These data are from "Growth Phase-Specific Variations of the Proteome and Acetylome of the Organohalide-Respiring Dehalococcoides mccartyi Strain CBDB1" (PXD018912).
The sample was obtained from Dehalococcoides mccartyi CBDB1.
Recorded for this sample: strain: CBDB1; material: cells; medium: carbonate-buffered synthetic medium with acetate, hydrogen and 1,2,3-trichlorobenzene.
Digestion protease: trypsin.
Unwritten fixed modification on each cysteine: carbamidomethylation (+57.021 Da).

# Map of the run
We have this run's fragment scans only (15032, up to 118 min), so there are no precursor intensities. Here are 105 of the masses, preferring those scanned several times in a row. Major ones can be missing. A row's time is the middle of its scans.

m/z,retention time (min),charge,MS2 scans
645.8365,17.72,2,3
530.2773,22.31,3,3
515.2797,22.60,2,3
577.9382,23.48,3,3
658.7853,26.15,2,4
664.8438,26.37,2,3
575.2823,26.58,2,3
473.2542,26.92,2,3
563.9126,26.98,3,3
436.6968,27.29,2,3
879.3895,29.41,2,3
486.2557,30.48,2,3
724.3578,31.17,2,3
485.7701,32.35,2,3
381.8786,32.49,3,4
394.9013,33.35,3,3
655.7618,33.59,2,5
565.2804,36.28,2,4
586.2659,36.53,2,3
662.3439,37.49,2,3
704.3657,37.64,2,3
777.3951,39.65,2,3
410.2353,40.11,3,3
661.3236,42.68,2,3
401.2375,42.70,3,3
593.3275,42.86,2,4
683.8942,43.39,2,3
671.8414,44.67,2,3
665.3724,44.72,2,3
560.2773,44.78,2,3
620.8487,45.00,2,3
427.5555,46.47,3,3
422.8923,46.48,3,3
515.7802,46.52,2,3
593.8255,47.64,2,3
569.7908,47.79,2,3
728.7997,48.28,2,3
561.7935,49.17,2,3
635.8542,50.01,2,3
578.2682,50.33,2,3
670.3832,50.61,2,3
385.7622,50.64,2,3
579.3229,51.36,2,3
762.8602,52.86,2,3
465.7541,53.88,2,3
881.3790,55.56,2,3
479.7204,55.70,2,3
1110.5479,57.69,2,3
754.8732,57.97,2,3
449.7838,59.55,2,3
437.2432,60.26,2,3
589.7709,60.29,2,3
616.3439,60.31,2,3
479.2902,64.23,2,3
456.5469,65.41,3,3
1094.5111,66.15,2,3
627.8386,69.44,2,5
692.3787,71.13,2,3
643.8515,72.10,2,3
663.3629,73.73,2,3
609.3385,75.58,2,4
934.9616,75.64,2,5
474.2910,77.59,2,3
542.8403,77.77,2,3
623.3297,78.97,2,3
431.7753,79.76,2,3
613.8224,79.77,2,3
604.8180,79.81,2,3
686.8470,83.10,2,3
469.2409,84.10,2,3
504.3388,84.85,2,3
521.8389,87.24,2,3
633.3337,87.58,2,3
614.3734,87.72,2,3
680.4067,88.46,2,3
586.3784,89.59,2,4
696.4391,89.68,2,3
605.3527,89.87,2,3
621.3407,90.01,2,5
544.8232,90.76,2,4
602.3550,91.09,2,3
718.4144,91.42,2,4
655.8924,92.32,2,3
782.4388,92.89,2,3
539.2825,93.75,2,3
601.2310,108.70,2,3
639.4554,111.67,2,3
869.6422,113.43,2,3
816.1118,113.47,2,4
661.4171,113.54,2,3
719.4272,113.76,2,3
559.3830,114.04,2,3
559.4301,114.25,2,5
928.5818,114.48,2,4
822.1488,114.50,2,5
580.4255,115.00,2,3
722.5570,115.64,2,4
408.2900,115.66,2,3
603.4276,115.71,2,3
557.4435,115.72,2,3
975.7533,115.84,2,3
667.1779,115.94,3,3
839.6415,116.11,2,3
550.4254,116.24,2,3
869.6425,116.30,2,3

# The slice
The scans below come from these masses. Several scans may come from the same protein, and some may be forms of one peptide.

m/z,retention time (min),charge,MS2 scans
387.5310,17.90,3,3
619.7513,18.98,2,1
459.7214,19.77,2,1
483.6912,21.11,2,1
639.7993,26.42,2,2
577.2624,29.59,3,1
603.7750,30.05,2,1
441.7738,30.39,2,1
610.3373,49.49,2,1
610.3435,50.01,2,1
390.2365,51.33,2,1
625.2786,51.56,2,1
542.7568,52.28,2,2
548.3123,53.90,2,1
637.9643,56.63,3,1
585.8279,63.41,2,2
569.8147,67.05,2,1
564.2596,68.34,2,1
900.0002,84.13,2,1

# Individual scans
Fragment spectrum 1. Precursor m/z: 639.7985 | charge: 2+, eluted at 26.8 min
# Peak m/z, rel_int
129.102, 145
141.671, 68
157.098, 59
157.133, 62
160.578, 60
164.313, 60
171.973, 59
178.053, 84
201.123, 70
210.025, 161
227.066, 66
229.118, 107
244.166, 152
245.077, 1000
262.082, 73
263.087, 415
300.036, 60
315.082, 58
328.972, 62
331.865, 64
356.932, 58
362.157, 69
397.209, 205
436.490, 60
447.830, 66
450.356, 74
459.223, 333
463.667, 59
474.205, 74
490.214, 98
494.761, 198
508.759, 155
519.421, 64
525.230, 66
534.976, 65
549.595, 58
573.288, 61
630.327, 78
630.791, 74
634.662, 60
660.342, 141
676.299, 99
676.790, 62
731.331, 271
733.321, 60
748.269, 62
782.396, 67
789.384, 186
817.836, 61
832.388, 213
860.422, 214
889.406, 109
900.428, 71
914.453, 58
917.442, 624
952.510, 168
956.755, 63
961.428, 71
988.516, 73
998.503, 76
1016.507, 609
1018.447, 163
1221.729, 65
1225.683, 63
Peak labels: 263.087 is y2 +ED, 362.157 is y3 +V, 490.214 is y5 +AG, 201.123 is b2 +LS, 660.342 is b6, 789.384 is b7 +E, 860.422 is b8 +A, 917.442 is b9 +G, 459.223 is b9++, 1016.507 is b10 +V, 508.759 is b10++, 573.288 is b11++ +E, 245.077 is y2-H2O, 900.428 is b9-NH3, 998.503 is b10-H2O, 988.516 is a10, 630.791 is parent-H2O++, 129.102 is internal-GV-CO, 157.098 is internal-GV, 229.118 is internal-VE
Best hit: LSKMEAEAGVED [50%]; else LAKM[+15.9949]EAEAGVED [40%]
The evidence is split between these peptides.

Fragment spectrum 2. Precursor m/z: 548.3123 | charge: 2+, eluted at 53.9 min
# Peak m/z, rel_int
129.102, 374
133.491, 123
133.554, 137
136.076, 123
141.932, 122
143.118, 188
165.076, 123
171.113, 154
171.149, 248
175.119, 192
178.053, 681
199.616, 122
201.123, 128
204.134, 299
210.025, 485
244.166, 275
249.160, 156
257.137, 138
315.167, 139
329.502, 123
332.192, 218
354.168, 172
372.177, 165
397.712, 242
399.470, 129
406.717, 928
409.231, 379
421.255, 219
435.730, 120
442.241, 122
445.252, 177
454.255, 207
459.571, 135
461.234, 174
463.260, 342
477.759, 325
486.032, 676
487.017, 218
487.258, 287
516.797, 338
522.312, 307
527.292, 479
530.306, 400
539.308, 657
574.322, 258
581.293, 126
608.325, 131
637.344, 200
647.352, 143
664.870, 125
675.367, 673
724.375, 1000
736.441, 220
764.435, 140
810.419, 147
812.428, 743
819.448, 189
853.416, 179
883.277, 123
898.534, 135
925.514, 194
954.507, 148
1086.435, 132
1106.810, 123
Peak labels: 204.134 is y2 +GK, 332.192 is y3 +Q, 461.234 is y4 +E, 574.322 is y5 +I, 675.367 is y6 +T, 812.428 is y7 +H, 406.717 is y7++, 925.514 is y8 +I, 463.260 is y8++, 171.113 is b2 +GL, 421.255 is b4 +IH, 522.312 is b5 +T, 764.435 is b7 +IE, 129.102 is y1-H2O, 315.167 is y3-NH3, 397.712 is y7-H2O++, 454.255 is y8-H2O++, 143.118 is a2, 736.441 is a7, 539.308 is parent-H2O++
Best hit: GLIHTIEQGK [99%]

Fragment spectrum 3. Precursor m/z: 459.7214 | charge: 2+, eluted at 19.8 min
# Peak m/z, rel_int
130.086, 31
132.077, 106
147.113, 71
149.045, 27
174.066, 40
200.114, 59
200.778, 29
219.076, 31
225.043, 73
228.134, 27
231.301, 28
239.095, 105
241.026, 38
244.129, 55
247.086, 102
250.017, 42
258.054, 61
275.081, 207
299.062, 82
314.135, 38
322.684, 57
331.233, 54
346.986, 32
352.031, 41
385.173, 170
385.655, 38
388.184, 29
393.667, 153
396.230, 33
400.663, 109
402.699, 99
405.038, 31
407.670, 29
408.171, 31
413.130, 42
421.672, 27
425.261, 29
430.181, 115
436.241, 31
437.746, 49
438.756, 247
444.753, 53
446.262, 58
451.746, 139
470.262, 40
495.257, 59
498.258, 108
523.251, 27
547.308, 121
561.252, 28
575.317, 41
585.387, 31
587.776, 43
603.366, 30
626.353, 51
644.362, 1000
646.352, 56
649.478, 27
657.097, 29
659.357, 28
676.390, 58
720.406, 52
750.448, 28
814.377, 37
Peak labels: 147.113 is y1 +K, 331.233 is y3 +AI, 446.262 is y4 +D, 547.308 is y5 +T, 644.362 is y6 +P, 322.684 is y6++, 402.699 is y7++ +C, 275.081 is b2 +NC, 130.086 is y1-NH3, 626.353 is y6-H2O, 258.054 is b2-NH3, 247.086 is a2, 314.135 is internal-PTD, 385.173 is internal-PTDA, 498.258 is internal-PTDAI
Best hit: NCPTDAIK [99%]

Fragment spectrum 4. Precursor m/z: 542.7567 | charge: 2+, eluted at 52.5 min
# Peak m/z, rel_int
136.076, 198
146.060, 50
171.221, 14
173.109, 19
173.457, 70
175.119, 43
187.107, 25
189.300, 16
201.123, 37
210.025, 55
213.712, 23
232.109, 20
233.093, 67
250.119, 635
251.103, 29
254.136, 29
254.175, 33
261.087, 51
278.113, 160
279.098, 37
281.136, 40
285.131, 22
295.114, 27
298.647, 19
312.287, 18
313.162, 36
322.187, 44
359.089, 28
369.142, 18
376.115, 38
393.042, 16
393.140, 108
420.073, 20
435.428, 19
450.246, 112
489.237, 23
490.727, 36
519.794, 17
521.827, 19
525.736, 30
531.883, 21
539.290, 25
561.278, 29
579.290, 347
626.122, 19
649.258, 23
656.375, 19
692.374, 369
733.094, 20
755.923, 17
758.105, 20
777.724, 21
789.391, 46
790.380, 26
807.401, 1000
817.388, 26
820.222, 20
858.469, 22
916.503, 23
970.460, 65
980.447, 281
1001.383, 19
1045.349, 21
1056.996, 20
Peak labels: 175.119 is y1 +R, 322.187 is y2 +F, 450.246 is y3 +Q, 579.290 is y4 +E, 692.374 is y5 +I, 807.401 is y6 +D, 970.460 is y7 +Y, 278.113 is b2 +NY, 393.140 is b3 +D, 561.278 is y4-H2O, 789.391 is y6-H2O, 790.380 is y6-NH3, 261.087 is b2-NH3, 376.115 is b3-NH3, 250.119 is a2, 251.103 is internal-YD-CO, 279.098 is internal-YD, 136.076 is imm Y
Best hit: NYDIEQFR [99%]

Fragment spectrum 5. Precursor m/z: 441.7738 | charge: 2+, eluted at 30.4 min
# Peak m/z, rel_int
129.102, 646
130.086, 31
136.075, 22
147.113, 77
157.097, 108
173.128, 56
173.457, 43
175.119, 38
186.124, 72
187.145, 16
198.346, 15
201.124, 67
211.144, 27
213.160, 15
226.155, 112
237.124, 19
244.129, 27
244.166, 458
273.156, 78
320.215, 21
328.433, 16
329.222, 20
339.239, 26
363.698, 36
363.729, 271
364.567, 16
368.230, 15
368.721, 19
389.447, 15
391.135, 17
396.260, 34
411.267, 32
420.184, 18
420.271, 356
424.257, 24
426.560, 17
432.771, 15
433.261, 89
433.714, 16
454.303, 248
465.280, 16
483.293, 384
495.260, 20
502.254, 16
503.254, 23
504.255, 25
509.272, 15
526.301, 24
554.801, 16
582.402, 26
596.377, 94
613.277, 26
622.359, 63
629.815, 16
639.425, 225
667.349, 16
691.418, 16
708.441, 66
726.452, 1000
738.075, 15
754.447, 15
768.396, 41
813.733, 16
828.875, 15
Peak labels: 147.113 is y1 +K, 244.166 is y2 +P, 454.303 is y4 +PI, 582.402 is y5 +K, 639.425 is y6 +G, 320.215 is y6++, 726.452 is y7 +S, 363.729 is y7++, 157.097 is b1 +[+43.0058]-I, 244.129 is b2 +S, 526.301 is b5 +GKP, 368.721 is b7++ +IP, 130.086 is y1-NH3, 226.155 is y2-H2O, 339.239 is y3-H2O, 708.441 is y7-H2O, 509.272 is b5-NH3, 622.359 is b6-NH3, 129.102 is a1, 273.156 is a3, 432.771 is parent-H2O++, 433.261 is parent-NH3++, 186.124 is internal-GK, 211.144 is internal-PI, 396.260 is internal-GKPI
Best hit: [+43.0058]-ISGKPIPK [90%]

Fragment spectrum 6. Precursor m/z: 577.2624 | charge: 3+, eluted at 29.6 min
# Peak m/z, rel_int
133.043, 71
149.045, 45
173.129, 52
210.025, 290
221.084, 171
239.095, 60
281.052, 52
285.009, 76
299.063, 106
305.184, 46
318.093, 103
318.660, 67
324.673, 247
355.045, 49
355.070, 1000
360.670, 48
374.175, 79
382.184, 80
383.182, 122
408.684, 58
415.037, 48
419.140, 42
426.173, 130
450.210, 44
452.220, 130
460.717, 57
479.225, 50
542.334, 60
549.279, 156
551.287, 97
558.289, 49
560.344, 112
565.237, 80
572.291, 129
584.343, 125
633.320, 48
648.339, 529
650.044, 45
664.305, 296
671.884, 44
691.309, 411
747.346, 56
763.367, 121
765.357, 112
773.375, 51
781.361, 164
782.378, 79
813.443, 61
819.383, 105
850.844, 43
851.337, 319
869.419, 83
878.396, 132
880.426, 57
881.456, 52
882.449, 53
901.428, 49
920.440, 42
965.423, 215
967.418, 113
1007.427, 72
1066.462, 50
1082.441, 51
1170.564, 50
Peak labels: 305.184 is y3 +TGK, 452.220 is y4 +M[+15.9949], 551.287 is y5 +V, 648.339 is y6 +P, 324.673 is y6++, 763.367 is y7 +D, 382.184 is y7++, 878.396 is y8 +D, 965.423 is y9 +S, 1066.462 is y10 +T, 565.237 is b5, 664.305 is b6 +V, 765.357 is b7 +T, 383.182 is b7++, 967.418 is b9 +SD, 1082.441 is b10 +D, 584.343 is y6-CH4SO, 901.428 is y9-CH4SO, 747.346 is b7-H2O, 374.175 is b7-H2O++, 318.093 is internal-SDD, 419.140 is internal-TSDD, 450.210 is internal-PHTN, 549.279 is internal-PHTNV
Best hit: DPHTNVTSDDPVM[+15.9949]TGK [99%]

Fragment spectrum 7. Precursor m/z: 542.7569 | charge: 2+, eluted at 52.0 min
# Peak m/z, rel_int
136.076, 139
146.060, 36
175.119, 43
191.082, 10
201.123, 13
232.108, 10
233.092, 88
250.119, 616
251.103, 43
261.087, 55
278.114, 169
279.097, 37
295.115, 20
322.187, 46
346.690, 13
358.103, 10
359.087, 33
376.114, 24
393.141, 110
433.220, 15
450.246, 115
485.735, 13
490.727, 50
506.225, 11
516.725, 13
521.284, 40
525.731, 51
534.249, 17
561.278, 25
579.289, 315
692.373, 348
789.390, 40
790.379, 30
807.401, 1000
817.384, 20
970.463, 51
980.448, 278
Same precursor as scan 4. Shared peaks include that scan's b3, y1, y2, y3, y4, y5, y6 and y7.
Peak labels: 175.119 is y1 +R, 322.187 is y2 +F, 450.246 is y3 +Q, 579.289 is y4 +E, 692.373 is y5 +I, 346.690 is y5++, 807.401 is y6 +D, 970.463 is y7 +Y, 485.735 is y7++, 278.114 is b2 +NY, 393.141 is b3 +D, 506.225 is b4 +I, 433.220 is y3-NH3, 561.278 is y4-H2O, 789.390 is y6-H2O, 790.379 is y6-NH3, 261.087 is b2-NH3, 376.114 is b3-NH3, 250.119 is a2, 251.103 is internal-YD-CO, 279.097 is internal-YD, 136.076 is imm Y
Best hit: NYDIEQFR [99%]

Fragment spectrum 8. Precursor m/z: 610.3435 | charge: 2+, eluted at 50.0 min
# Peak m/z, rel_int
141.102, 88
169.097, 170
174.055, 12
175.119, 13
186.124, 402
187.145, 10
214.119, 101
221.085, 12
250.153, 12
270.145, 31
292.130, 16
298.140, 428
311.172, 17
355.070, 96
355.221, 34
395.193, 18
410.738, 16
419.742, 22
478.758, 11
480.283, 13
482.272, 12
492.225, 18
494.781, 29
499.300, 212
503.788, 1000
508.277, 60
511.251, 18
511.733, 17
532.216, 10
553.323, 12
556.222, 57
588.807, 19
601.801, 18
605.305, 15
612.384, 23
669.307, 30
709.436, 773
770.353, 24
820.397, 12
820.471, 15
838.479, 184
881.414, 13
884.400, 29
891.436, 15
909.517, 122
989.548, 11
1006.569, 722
Peak labels: 175.119 is y1 +R, 499.300 is y4 +PLN, 612.384 is y5 +I, 709.436 is y6 +P, 355.221 is y6++, 838.479 is y7 +E, 419.742 is y7++, 909.517 is y8 +A, 1006.569 is y9 +P, 503.788 is y9++, 553.323 is y10++ +V, 214.119 is b2 +NV, 311.172 is b3 +P, 511.251 is b5 +AE, 482.272 is y4-NH3, 820.471 is y7-H2O, 410.738 is y7-H2O++, 989.548 is y9-NH3, 494.781 is y9-H2O++, 186.124 is a2, 141.102 is internal-PA-CO, 169.097 is internal-PA, 298.140 is internal-PAE, 395.193 is internal-PAEP, 508.277 is internal-PAEPI
Best hit: NVPAEPIPLNR [99%]

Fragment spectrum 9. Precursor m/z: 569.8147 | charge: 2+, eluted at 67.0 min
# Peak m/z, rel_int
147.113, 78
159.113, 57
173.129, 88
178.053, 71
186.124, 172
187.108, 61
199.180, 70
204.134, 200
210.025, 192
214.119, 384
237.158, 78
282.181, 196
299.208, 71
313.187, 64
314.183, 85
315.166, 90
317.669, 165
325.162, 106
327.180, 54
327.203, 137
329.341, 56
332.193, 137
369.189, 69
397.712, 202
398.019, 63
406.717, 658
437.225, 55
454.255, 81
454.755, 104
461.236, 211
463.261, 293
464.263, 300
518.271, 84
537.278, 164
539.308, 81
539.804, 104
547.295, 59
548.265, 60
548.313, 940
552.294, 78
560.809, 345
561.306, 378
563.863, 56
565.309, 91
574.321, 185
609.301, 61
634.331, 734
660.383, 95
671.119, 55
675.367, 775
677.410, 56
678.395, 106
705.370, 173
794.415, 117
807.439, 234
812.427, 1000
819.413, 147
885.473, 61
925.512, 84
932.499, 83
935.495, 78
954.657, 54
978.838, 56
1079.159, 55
Relative to scan 2, this peptide measures about 43.00 Da heavier. The peaks in common include scan 2's y3, y4, y5, y6, y7, y7++, y8 and y8++. Shifted by that mass: scan 2's b2 to 214.119, b4 to 464.263, b5 to 565.309, b7 to 807.439.
Peak labels: 147.113 is y1 +K, 204.134 is y2 +G, 332.193 is y3 +Q, 461.236 is y4 +E, 574.321 is y5 +I, 675.367 is y6 +T, 812.427 is y7 +H, 406.717 is y7++, 925.512 is y8 +I, 463.261 is y8++, 214.119 is b2 +[+43.0058]-GL, 327.203 is b3 +I, 464.263 is b4 +H, 565.309 is b5 +T, 678.395 is b6 +I, 807.439 is b7 +E, 935.495 is b8 +Q, 187.108 is y2-NH3, 314.183 is y3-H2O, 315.166 is y3-NH3, 794.415 is y7-H2O, 397.712 is y7-H2O++, 454.255 is y8-H2O++, 547.295 is b5-H2O, 660.383 is b6-H2O, 186.124 is a2, 299.208 is a3, 560.809 is parent-H2O++, 561.306 is parent-NH3++
Best hit: [+43.0058]-GLIHTIEQGK [85%]

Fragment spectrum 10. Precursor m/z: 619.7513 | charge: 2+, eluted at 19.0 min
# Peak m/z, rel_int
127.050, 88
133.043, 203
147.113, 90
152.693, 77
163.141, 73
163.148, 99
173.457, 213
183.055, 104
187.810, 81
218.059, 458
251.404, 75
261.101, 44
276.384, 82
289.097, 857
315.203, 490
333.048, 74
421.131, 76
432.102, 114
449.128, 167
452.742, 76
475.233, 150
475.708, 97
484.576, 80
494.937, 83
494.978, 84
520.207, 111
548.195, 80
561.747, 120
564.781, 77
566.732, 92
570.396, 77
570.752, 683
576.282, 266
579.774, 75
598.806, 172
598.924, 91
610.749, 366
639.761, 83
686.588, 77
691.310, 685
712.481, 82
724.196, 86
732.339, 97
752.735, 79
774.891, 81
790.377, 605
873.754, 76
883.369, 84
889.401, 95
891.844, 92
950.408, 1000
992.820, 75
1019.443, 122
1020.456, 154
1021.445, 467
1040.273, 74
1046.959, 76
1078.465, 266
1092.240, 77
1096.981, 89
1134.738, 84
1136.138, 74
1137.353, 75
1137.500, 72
Peak labels: 147.113 is y1 +K, 315.203 is y3 +PA, 475.233 is y4 +C, 576.282 is y5 +T, 691.310 is y6 +D, 790.377 is y7 +V, 950.408 is y8 +C, 475.708 is y8++, 1021.445 is y9 +A, 1078.465 is y10 +G, 218.059 is b2 +CG, 289.097 is b3 +A, 449.128 is b4 +C, 548.195 is b5 +V, 133.043 is a1, 261.101 is a3, 421.131 is a4, 610.749 is parent-H2O++
Best hit: CGACVDTCPAK [99%]

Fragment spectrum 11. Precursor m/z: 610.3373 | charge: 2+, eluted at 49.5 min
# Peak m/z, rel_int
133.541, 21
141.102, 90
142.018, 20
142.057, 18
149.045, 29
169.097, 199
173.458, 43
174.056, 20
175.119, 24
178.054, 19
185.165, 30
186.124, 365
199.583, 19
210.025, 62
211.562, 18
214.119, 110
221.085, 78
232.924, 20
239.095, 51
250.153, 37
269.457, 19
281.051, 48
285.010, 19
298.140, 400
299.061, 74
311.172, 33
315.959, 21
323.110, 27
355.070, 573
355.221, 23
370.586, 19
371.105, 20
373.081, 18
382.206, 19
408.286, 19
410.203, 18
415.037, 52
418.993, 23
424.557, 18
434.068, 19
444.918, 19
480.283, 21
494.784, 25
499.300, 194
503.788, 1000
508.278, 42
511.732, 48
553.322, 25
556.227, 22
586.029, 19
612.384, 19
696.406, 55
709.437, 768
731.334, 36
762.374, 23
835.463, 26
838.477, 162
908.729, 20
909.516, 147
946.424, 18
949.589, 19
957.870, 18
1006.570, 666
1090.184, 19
Same precursor as scan 8. The peaks in common include that scan's y5, y6, y6++, y7, y8, y9, y9++ and y10++.
Peak labels: 175.119 is y1 +R, 499.300 is y4 +PLN, 612.384 is y5 +I, 709.437 is y6 +P, 355.221 is y6++, 838.477 is y7 +E, 909.516 is y8 +A, 1006.570 is y9 +P, 503.788 is y9++, 553.322 is y10++ +V, 214.119 is b2 +NV, 311.172 is b3 +P, 382.206 is b4 +A, 494.784 is y9-H2O++, 186.124 is a2, 141.102 is internal-PA-CO, 169.097 is internal-PA, 298.140 is internal-PAE, 508.278 is internal-PAEPI
Best hit: NVPAEPIPLNR [90%]

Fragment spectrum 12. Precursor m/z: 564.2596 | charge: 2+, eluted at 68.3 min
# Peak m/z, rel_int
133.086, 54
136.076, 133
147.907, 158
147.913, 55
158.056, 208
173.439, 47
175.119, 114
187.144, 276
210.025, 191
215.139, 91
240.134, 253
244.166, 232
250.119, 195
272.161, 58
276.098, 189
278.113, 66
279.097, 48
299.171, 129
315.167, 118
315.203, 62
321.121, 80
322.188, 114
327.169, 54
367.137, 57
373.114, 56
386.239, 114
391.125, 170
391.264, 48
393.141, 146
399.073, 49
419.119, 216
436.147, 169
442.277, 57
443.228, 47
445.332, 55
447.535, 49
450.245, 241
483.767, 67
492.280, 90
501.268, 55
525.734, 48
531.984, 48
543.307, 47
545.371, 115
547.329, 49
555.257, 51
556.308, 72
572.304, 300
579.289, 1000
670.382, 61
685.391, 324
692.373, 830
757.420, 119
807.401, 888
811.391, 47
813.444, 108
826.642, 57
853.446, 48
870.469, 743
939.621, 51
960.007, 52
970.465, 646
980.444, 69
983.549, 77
Against scan 7, the neutral mass is about 43.01 Da heavier. Shared peaks include scan 7's y1, y2, y3, y4, y5, y6 and y7. Moved by the same mass: that scan's b2 to 321.121, b3 to 436.147.
Peak labels: 175.119 is y1 +R, 322.188 is y2 +F, 450.245 is y3 +Q, 579.289 is y4 +E, 692.373 is y5 +I, 807.401 is y6 +D, 970.465 is y7 +Y, 158.056 is b1 +[+43.0058]-N, 321.121 is b2 +Y, 436.147 is b3 +D, 419.119 is b3-NH3, 555.257 is parent-H2O++, 279.097 is internal-YD, 136.076 is imm Y
Best hit: [+43.0058]-NYDIEQFR [90%]

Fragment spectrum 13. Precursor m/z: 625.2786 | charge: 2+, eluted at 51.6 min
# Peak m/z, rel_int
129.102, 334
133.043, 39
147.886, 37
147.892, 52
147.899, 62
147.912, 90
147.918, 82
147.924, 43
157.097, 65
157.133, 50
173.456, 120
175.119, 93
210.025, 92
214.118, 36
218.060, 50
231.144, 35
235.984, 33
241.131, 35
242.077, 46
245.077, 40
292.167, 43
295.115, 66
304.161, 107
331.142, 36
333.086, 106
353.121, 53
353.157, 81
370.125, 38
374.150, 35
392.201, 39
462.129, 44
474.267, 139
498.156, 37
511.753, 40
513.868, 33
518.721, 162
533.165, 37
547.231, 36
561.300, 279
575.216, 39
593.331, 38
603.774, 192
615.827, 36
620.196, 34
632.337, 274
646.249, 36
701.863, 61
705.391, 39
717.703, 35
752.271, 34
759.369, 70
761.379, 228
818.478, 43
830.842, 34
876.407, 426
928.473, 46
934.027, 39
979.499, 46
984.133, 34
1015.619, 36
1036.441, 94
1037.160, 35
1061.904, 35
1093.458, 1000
Peak labels: 175.119 is y1 +R, 304.161 is y2 +E, 474.267 is y4 +GI, 561.300 is y5 +S, 632.337 is y6 +A, 761.379 is y7 +E, 876.407 is y8 +D, 1036.441 is y9 +C, 518.721 is y9++, 1093.458 is y10 +G, 547.231 is y10++, 157.097 is b1 +[+43.0058]-I, 214.118 is b2 +G, 374.150 is b3 +C, 129.102 is a1, 218.060 is internal-GC, 245.077 is internal-DE, 333.086 is internal-GCD, 462.129 is internal-GCDE, 133.043 is imm C(cam)
Best hit: [+43.0058]-IGCDEASGIER [80%]

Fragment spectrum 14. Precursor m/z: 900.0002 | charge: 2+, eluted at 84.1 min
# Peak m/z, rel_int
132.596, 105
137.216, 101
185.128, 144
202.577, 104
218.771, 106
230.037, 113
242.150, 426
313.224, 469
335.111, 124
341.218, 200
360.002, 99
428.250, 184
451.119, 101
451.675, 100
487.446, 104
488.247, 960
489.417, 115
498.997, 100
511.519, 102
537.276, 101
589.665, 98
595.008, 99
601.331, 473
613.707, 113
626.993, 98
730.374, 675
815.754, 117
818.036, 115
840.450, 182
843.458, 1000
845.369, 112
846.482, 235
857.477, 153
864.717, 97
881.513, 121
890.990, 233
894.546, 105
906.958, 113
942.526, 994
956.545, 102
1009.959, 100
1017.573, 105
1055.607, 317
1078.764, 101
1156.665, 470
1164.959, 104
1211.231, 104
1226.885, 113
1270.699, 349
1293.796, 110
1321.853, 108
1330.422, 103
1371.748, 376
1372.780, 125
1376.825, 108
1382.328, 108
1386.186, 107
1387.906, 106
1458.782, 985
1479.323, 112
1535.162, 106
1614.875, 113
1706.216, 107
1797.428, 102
Peak labels: 488.247 is y4, 601.331 is y5 +L, 730.374 is y6 +E, 843.458 is y7 +I, 942.526 is y8 +V, 1055.607 is y9 +L, 1156.665 is y10 +T, 1270.699 is y11 +N, 1371.748 is y12 +T, 1458.782 is y13 +S, 1614.875 is y15 +GV, 185.128 is b2 +AL, 242.150 is b3 +G, 341.218 is b4 +V, 428.250 is b5 +S, 857.477 is b9, 956.545 is b10 +V, 840.450 is b9-NH3, 313.224 is a4, 890.990 is parent-H2O++
Best hit: ALGVSTNTLVIELPESR [99%]

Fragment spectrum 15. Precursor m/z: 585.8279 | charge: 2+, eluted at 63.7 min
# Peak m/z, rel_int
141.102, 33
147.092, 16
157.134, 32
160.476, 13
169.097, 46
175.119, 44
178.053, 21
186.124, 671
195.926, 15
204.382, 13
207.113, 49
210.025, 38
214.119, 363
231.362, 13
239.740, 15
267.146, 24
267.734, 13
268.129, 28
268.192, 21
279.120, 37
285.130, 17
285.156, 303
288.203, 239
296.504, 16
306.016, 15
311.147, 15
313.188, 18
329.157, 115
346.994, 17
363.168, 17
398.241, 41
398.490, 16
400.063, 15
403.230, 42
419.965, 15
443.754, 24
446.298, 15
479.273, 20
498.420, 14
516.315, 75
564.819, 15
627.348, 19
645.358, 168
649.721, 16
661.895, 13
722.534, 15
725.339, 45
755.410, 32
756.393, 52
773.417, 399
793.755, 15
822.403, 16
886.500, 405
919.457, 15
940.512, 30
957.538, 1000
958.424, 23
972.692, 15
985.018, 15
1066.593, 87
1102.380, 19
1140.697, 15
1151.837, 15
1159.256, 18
Peak labels: 175.119 is y1 +R, 288.203 is y2 +I, 403.230 is y3 +D, 516.315 is y4 +L, 645.358 is y5 +E, 773.417 is y6 +Q, 886.500 is y7 +L, 443.754 is y7++, 957.538 is y8 +A, 479.273 is y8++, 214.119 is b2 +NV, 285.156 is b3 +A, 398.241 is b4 +L, 627.348 is y5-H2O, 755.410 is y6-H2O, 756.393 is y6-NH3, 940.512 is y8-NH3, 267.146 is b3-H2O, 268.129 is b3-NH3, 186.124 is a2, 313.188 is internal-ALQ
Best hit: NVALQELDIR [99%]

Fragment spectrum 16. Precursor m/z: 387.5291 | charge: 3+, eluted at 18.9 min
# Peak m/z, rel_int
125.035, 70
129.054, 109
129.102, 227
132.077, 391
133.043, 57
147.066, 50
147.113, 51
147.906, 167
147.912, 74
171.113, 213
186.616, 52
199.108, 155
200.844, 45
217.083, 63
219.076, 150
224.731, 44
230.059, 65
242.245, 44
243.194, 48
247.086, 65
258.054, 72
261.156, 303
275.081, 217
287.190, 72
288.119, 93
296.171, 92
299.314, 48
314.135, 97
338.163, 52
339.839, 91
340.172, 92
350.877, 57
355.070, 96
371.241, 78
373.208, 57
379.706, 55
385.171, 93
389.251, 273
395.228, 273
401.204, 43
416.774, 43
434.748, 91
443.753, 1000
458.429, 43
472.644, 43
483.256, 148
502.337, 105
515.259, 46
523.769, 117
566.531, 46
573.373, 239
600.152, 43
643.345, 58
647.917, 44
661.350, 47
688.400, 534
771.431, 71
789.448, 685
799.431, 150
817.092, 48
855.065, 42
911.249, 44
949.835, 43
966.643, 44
Compared with scan 3, the neutral mass is about 242.14 Da heavier. Recurring here: that scan's b2 and y1. Moved by the same mass, divided by the ion's charge: that scan's y3 to 573.373 (y6 here), y4 to 688.400 (y7 here), y5 to 789.448 (y8 here), y6++ to 443.753 (y9++ here), y7++ to 523.769 (y10++ here).
Peak labels: 147.113 is y1 +K, 261.156 is y3 +GG, 389.251 is y4 +K, 502.337 is y5 +I, 573.373 is y6 +A, 287.190 is y6++, 688.400 is y7 +D, 789.448 is y8 +T, 395.228 is y8++, 443.753 is y9++ +P, 296.171 is y9+++, 523.769 is y10++ +C, 275.081 is b2 +NC, 129.102 is y1-H2O, 371.241 is y4-H2O, 186.616 is y4-NH3++, 771.431 is y8-H2O, 434.748 is y9-H2O++, 515.259 is y10-NH3++, 258.054 is b2-NH3, 247.086 is a2, 171.113 is internal-PT-CO, 199.108 is internal-PT, 217.083 is internal-TD, 288.119 is internal-TDA, 314.135 is internal-PTD, 385.171 is internal-PTDA, 401.204 is internal-TDAI, 133.043 is imm C(cam)
Best hit: NCPTDAIKGGK [99%]

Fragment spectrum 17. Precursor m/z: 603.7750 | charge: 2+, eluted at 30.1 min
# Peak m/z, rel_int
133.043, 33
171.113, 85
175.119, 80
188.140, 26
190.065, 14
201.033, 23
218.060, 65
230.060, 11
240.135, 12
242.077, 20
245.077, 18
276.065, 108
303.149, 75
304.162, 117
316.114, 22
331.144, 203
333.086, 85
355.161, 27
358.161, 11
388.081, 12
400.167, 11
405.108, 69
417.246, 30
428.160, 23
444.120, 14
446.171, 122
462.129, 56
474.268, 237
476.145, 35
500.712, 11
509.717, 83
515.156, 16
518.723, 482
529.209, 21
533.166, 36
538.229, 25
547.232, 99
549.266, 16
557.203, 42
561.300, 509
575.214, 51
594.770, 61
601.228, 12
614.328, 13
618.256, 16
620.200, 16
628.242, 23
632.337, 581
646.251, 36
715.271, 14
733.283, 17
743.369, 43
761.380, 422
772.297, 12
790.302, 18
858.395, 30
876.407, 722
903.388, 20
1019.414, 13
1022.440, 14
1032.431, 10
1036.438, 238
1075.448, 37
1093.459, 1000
Peak labels: 175.119 is y1 +R, 304.162 is y2 +E, 417.246 is y3 +I, 474.268 is y4 +G, 561.300 is y5 +S, 632.337 is y6 +A, 761.380 is y7 +E, 876.407 is y8 +D, 1036.438 is y9 +C, 518.723 is y9++, 1093.459 is y10 +G, 547.232 is y10++, 171.113 is b2 +IG, 331.144 is b3 +C, 446.171 is b4 +D, 575.214 is b5 +E, 646.251 is b6 +A, 733.283 is b7 +S, 790.302 is b8 +G, 903.388 is b9 +I, 1032.431 is b10 +E, 614.328 is y6-H2O, 743.369 is y7-H2O, 858.395 is y8-H2O, 1019.414 is y9-NH3, 509.717 is y9-H2O++, 1075.448 is y10-H2O, 538.229 is y10-H2O++, 428.160 is b4-H2O, 557.203 is b5-H2O, 628.242 is b6-H2O, 715.271 is b7-H2O, 772.297 is b8-H2O, 303.149 is a3, 618.256 is a6, 594.770 is parent-H2O++, 190.065 is internal-GC-CO, 218.060 is internal-GC, 245.077 is internal-DE, 276.065 is internal-CD, 316.114 is internal-DEA, 333.086 is internal-GCD, 405.108 is internal-CDE, 462.129 is internal-GCDE, 476.145 is internal-CDEA, 133.043 is imm C(cam)
Best hit: IGCDEASGIER [99%]

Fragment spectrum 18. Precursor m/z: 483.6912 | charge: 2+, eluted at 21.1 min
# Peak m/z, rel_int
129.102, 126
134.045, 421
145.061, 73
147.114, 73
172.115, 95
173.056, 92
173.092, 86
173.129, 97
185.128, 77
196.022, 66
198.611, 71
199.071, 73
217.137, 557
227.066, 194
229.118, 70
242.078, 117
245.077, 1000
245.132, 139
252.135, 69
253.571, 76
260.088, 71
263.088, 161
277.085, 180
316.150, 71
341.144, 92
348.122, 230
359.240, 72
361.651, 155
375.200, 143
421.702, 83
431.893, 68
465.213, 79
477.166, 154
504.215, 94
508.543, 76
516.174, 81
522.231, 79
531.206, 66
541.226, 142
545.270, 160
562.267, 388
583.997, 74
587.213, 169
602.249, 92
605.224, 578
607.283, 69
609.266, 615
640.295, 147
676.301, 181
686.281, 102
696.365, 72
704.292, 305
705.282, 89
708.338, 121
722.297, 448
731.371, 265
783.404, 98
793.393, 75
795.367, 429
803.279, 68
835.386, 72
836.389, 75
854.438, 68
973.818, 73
Peak labels: 134.045 is y1 +D, 263.088 is y2 +E, 277.085 is b2 +M[+15.9949]E, 348.122 is b3 +A, 477.166 is b4 +E, 605.224 is b6 +AG, 704.292 is b7 +V, 245.077 is y2-H2O, 541.226 is b6-CH4SO, 587.213 is b6-H2O, 640.295 is b7-CH4SO, 686.281 is b7-H2O, 676.301 is a7
Best hit: M[+15.9949]EAEAGVED [90%]

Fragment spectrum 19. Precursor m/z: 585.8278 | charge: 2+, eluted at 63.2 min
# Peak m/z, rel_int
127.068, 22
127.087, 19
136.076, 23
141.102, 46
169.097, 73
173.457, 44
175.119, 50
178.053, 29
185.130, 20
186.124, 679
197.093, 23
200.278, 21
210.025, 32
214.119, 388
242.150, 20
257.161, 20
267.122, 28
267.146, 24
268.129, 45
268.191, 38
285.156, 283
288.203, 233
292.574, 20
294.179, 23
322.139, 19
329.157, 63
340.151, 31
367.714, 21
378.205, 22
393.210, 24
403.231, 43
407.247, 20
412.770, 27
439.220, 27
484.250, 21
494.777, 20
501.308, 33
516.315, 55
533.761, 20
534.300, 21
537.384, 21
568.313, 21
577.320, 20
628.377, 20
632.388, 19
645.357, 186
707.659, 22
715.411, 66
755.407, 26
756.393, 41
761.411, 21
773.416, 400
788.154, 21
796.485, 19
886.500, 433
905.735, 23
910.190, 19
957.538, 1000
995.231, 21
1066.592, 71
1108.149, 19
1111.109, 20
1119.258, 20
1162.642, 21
Same precursor as scan 15. Recurring here: scan 15's y1, y2, y3, y4, y5, y6, y7 and y8.
Peak labels: 175.119 is y1 +R, 288.203 is y2 +I, 403.231 is y3 +D, 516.315 is y4 +L, 645.357 is y5 +E, 773.416 is y6 +Q, 886.500 is y7 +L, 957.538 is y8 +A, 214.119 is b2 +NV, 285.156 is b3 +A, 755.407 is y6-H2O, 756.393 is y6-NH3, 378.205 is y6-H2O++, 197.093 is b2-NH3, 267.146 is b3-H2O, 268.129 is b3-NH3, 186.124 is a2, 257.161 is a3, 577.320 is parent-NH3++, 185.130 is internal-AL, 242.150 is internal-LQ
Best hit: NVALQELDIR [99%]

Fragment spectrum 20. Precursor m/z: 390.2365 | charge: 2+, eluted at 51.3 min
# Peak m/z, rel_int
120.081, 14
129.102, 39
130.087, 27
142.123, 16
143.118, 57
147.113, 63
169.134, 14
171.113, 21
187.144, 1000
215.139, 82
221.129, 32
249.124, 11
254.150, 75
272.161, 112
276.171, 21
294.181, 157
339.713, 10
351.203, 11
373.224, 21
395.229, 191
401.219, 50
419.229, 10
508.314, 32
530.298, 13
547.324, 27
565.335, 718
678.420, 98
Peak labels: 147.113 is y1 +K, 294.181 is y2 +F, 395.229 is y3 +T, 508.314 is y4 +I, 565.335 is y5 +G, 678.420 is y6 +L, 339.713 is y6++, 215.139 is b2 +TL, 272.161 is b3 +G, 129.102 is y1-H2O, 130.087 is y1-NH3, 276.171 is y2-H2O, 547.324 is y5-H2O, 254.150 is b3-H2O, 187.144 is a2, 143.118 is internal-LG-CO, 171.113 is internal-LG, 221.129 is internal-TF-CO, 249.124 is internal-TF, 419.229 is internal-GITF, 120.081 is imm F
Best hit: TLGITFK [99%]

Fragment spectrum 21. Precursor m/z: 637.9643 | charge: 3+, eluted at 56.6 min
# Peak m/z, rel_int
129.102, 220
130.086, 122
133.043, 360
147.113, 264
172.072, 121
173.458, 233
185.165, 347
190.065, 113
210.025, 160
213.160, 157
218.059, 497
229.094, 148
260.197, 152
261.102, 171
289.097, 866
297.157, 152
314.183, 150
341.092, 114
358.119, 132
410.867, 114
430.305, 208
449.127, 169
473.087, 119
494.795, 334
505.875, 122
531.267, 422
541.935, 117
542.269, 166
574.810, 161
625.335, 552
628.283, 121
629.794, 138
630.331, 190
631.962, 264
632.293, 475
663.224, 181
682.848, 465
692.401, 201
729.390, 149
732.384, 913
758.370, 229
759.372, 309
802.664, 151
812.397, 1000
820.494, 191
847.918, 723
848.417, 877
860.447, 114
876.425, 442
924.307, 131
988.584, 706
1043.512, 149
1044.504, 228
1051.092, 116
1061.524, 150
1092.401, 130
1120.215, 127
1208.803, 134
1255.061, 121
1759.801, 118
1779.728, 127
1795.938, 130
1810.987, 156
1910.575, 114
Relative to scan 10, this peptide measures about 673.38 Da heavier. The peaks in common include that scan's b2, b3, b4 and y1. Shifted by that mass, divided by the ion's charge: scan 10's y3 to 988.584 (y9 here), y8++ to 812.397 (y14++ here).
Peak labels: 147.113 is y1 +K, 260.197 is y2 +I, 430.305 is y4 +AV, 692.401 is y6 +FD, 820.494 is y7 +K, 988.584 is y9 +PA, 494.795 is y9++, 574.810 is y10++ +C, 625.335 is y11++ +T, 682.848 is y12++ +D, 732.384 is y13++ +V, 812.397 is y14++ +C, 541.935 is y14+++, 847.918 is y15++ +A, 876.425 is y16++ +G, 218.059 is b2 +CG, 289.097 is b3 +A, 449.127 is b4 +C, 663.224 is b6 +VD, 924.307 is b8 +TC, 1092.401 is b10 +PA, 129.102 is y1-H2O, 130.086 is y1-NH3, 133.043 is a1, 190.065 is a2, 261.102 is a3, 631.962 is parent-H2O+++, 632.293 is parent-NH3+++, 185.165 is internal-VI-CO, 213.160 is internal-VI, 542.269 is y14+++ 13C, 848.417 is y15++ 13C
Best hit: CGACVDTCPAKFDAVIK [99%]

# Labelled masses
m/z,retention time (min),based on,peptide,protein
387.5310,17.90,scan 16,NCPTDAIKGGK,cbdbA846
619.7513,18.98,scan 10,CGACVDTCPAK,cbdbA846
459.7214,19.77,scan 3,NCPTDAIK,cbdbA846
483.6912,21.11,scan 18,M[+15.9949]EAEAGVED,cbdbA176
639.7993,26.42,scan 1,LSKMEAEAGVED (uncertain),"a variant or close relative of cbdbA176, if the peptide is right"
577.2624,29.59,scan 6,DPHTNVTSDDPVM[+15.9949]TGK,cbdbA176
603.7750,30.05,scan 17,IGCDEASGIER,rdhF
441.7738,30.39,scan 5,[+43.0058]-ISGKPIPK,cbdbA846
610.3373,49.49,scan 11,NVPAEPIPLNR,cbdbA846
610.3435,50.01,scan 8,NVPAEPIPLNR,cbdbA846
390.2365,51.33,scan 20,TLGITFK,cbdbA176
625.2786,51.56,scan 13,[+43.0058]-IGCDEASGIER (uncertain),"rdhF, if the peptide is right"
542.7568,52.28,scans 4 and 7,NYDIEQFR,cbdbA176
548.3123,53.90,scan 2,GLIHTIEQGK,cbdbA846
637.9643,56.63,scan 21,CGACVDTCPAKFDAVIK,cbdbA846
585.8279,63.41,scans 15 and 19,NVALQELDIR,rdhF
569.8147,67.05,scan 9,[+43.0058]-GLIHTIEQGK,cbdbA846
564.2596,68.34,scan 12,[+43.0058]-NYDIEQFR,cbdbA176
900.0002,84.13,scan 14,ALGVSTNTLVIELPESR,rdhF

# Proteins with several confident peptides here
- Scans 2, 3, 5, 8, 9, 10, 11, 16 and 21: 7 peptides of Hydrogenase subunit HymB (cbdbA846, A0A916KMF7). These scans cover residues 578-598 and 602-637 of its 640 residues.
- Scans 4, 6, 7, 12, 18 and 20: 4 peptides of Uncharacterized protein (cbdbA176, A0A916NXU7). These scans cover residues 17-31, 44-59 and 78-86 of its 86 residues. Scan 1 may belong here too.
- Scans 14, 15, 17 and 19: 3 peptides of Cobalamin biosynthesis protein CbiZ (rdhF, A0A916KLH7). These scans cover residues 28-44, 140-150 and 187-196 of its 254 residues. Scan 13 may belong here too.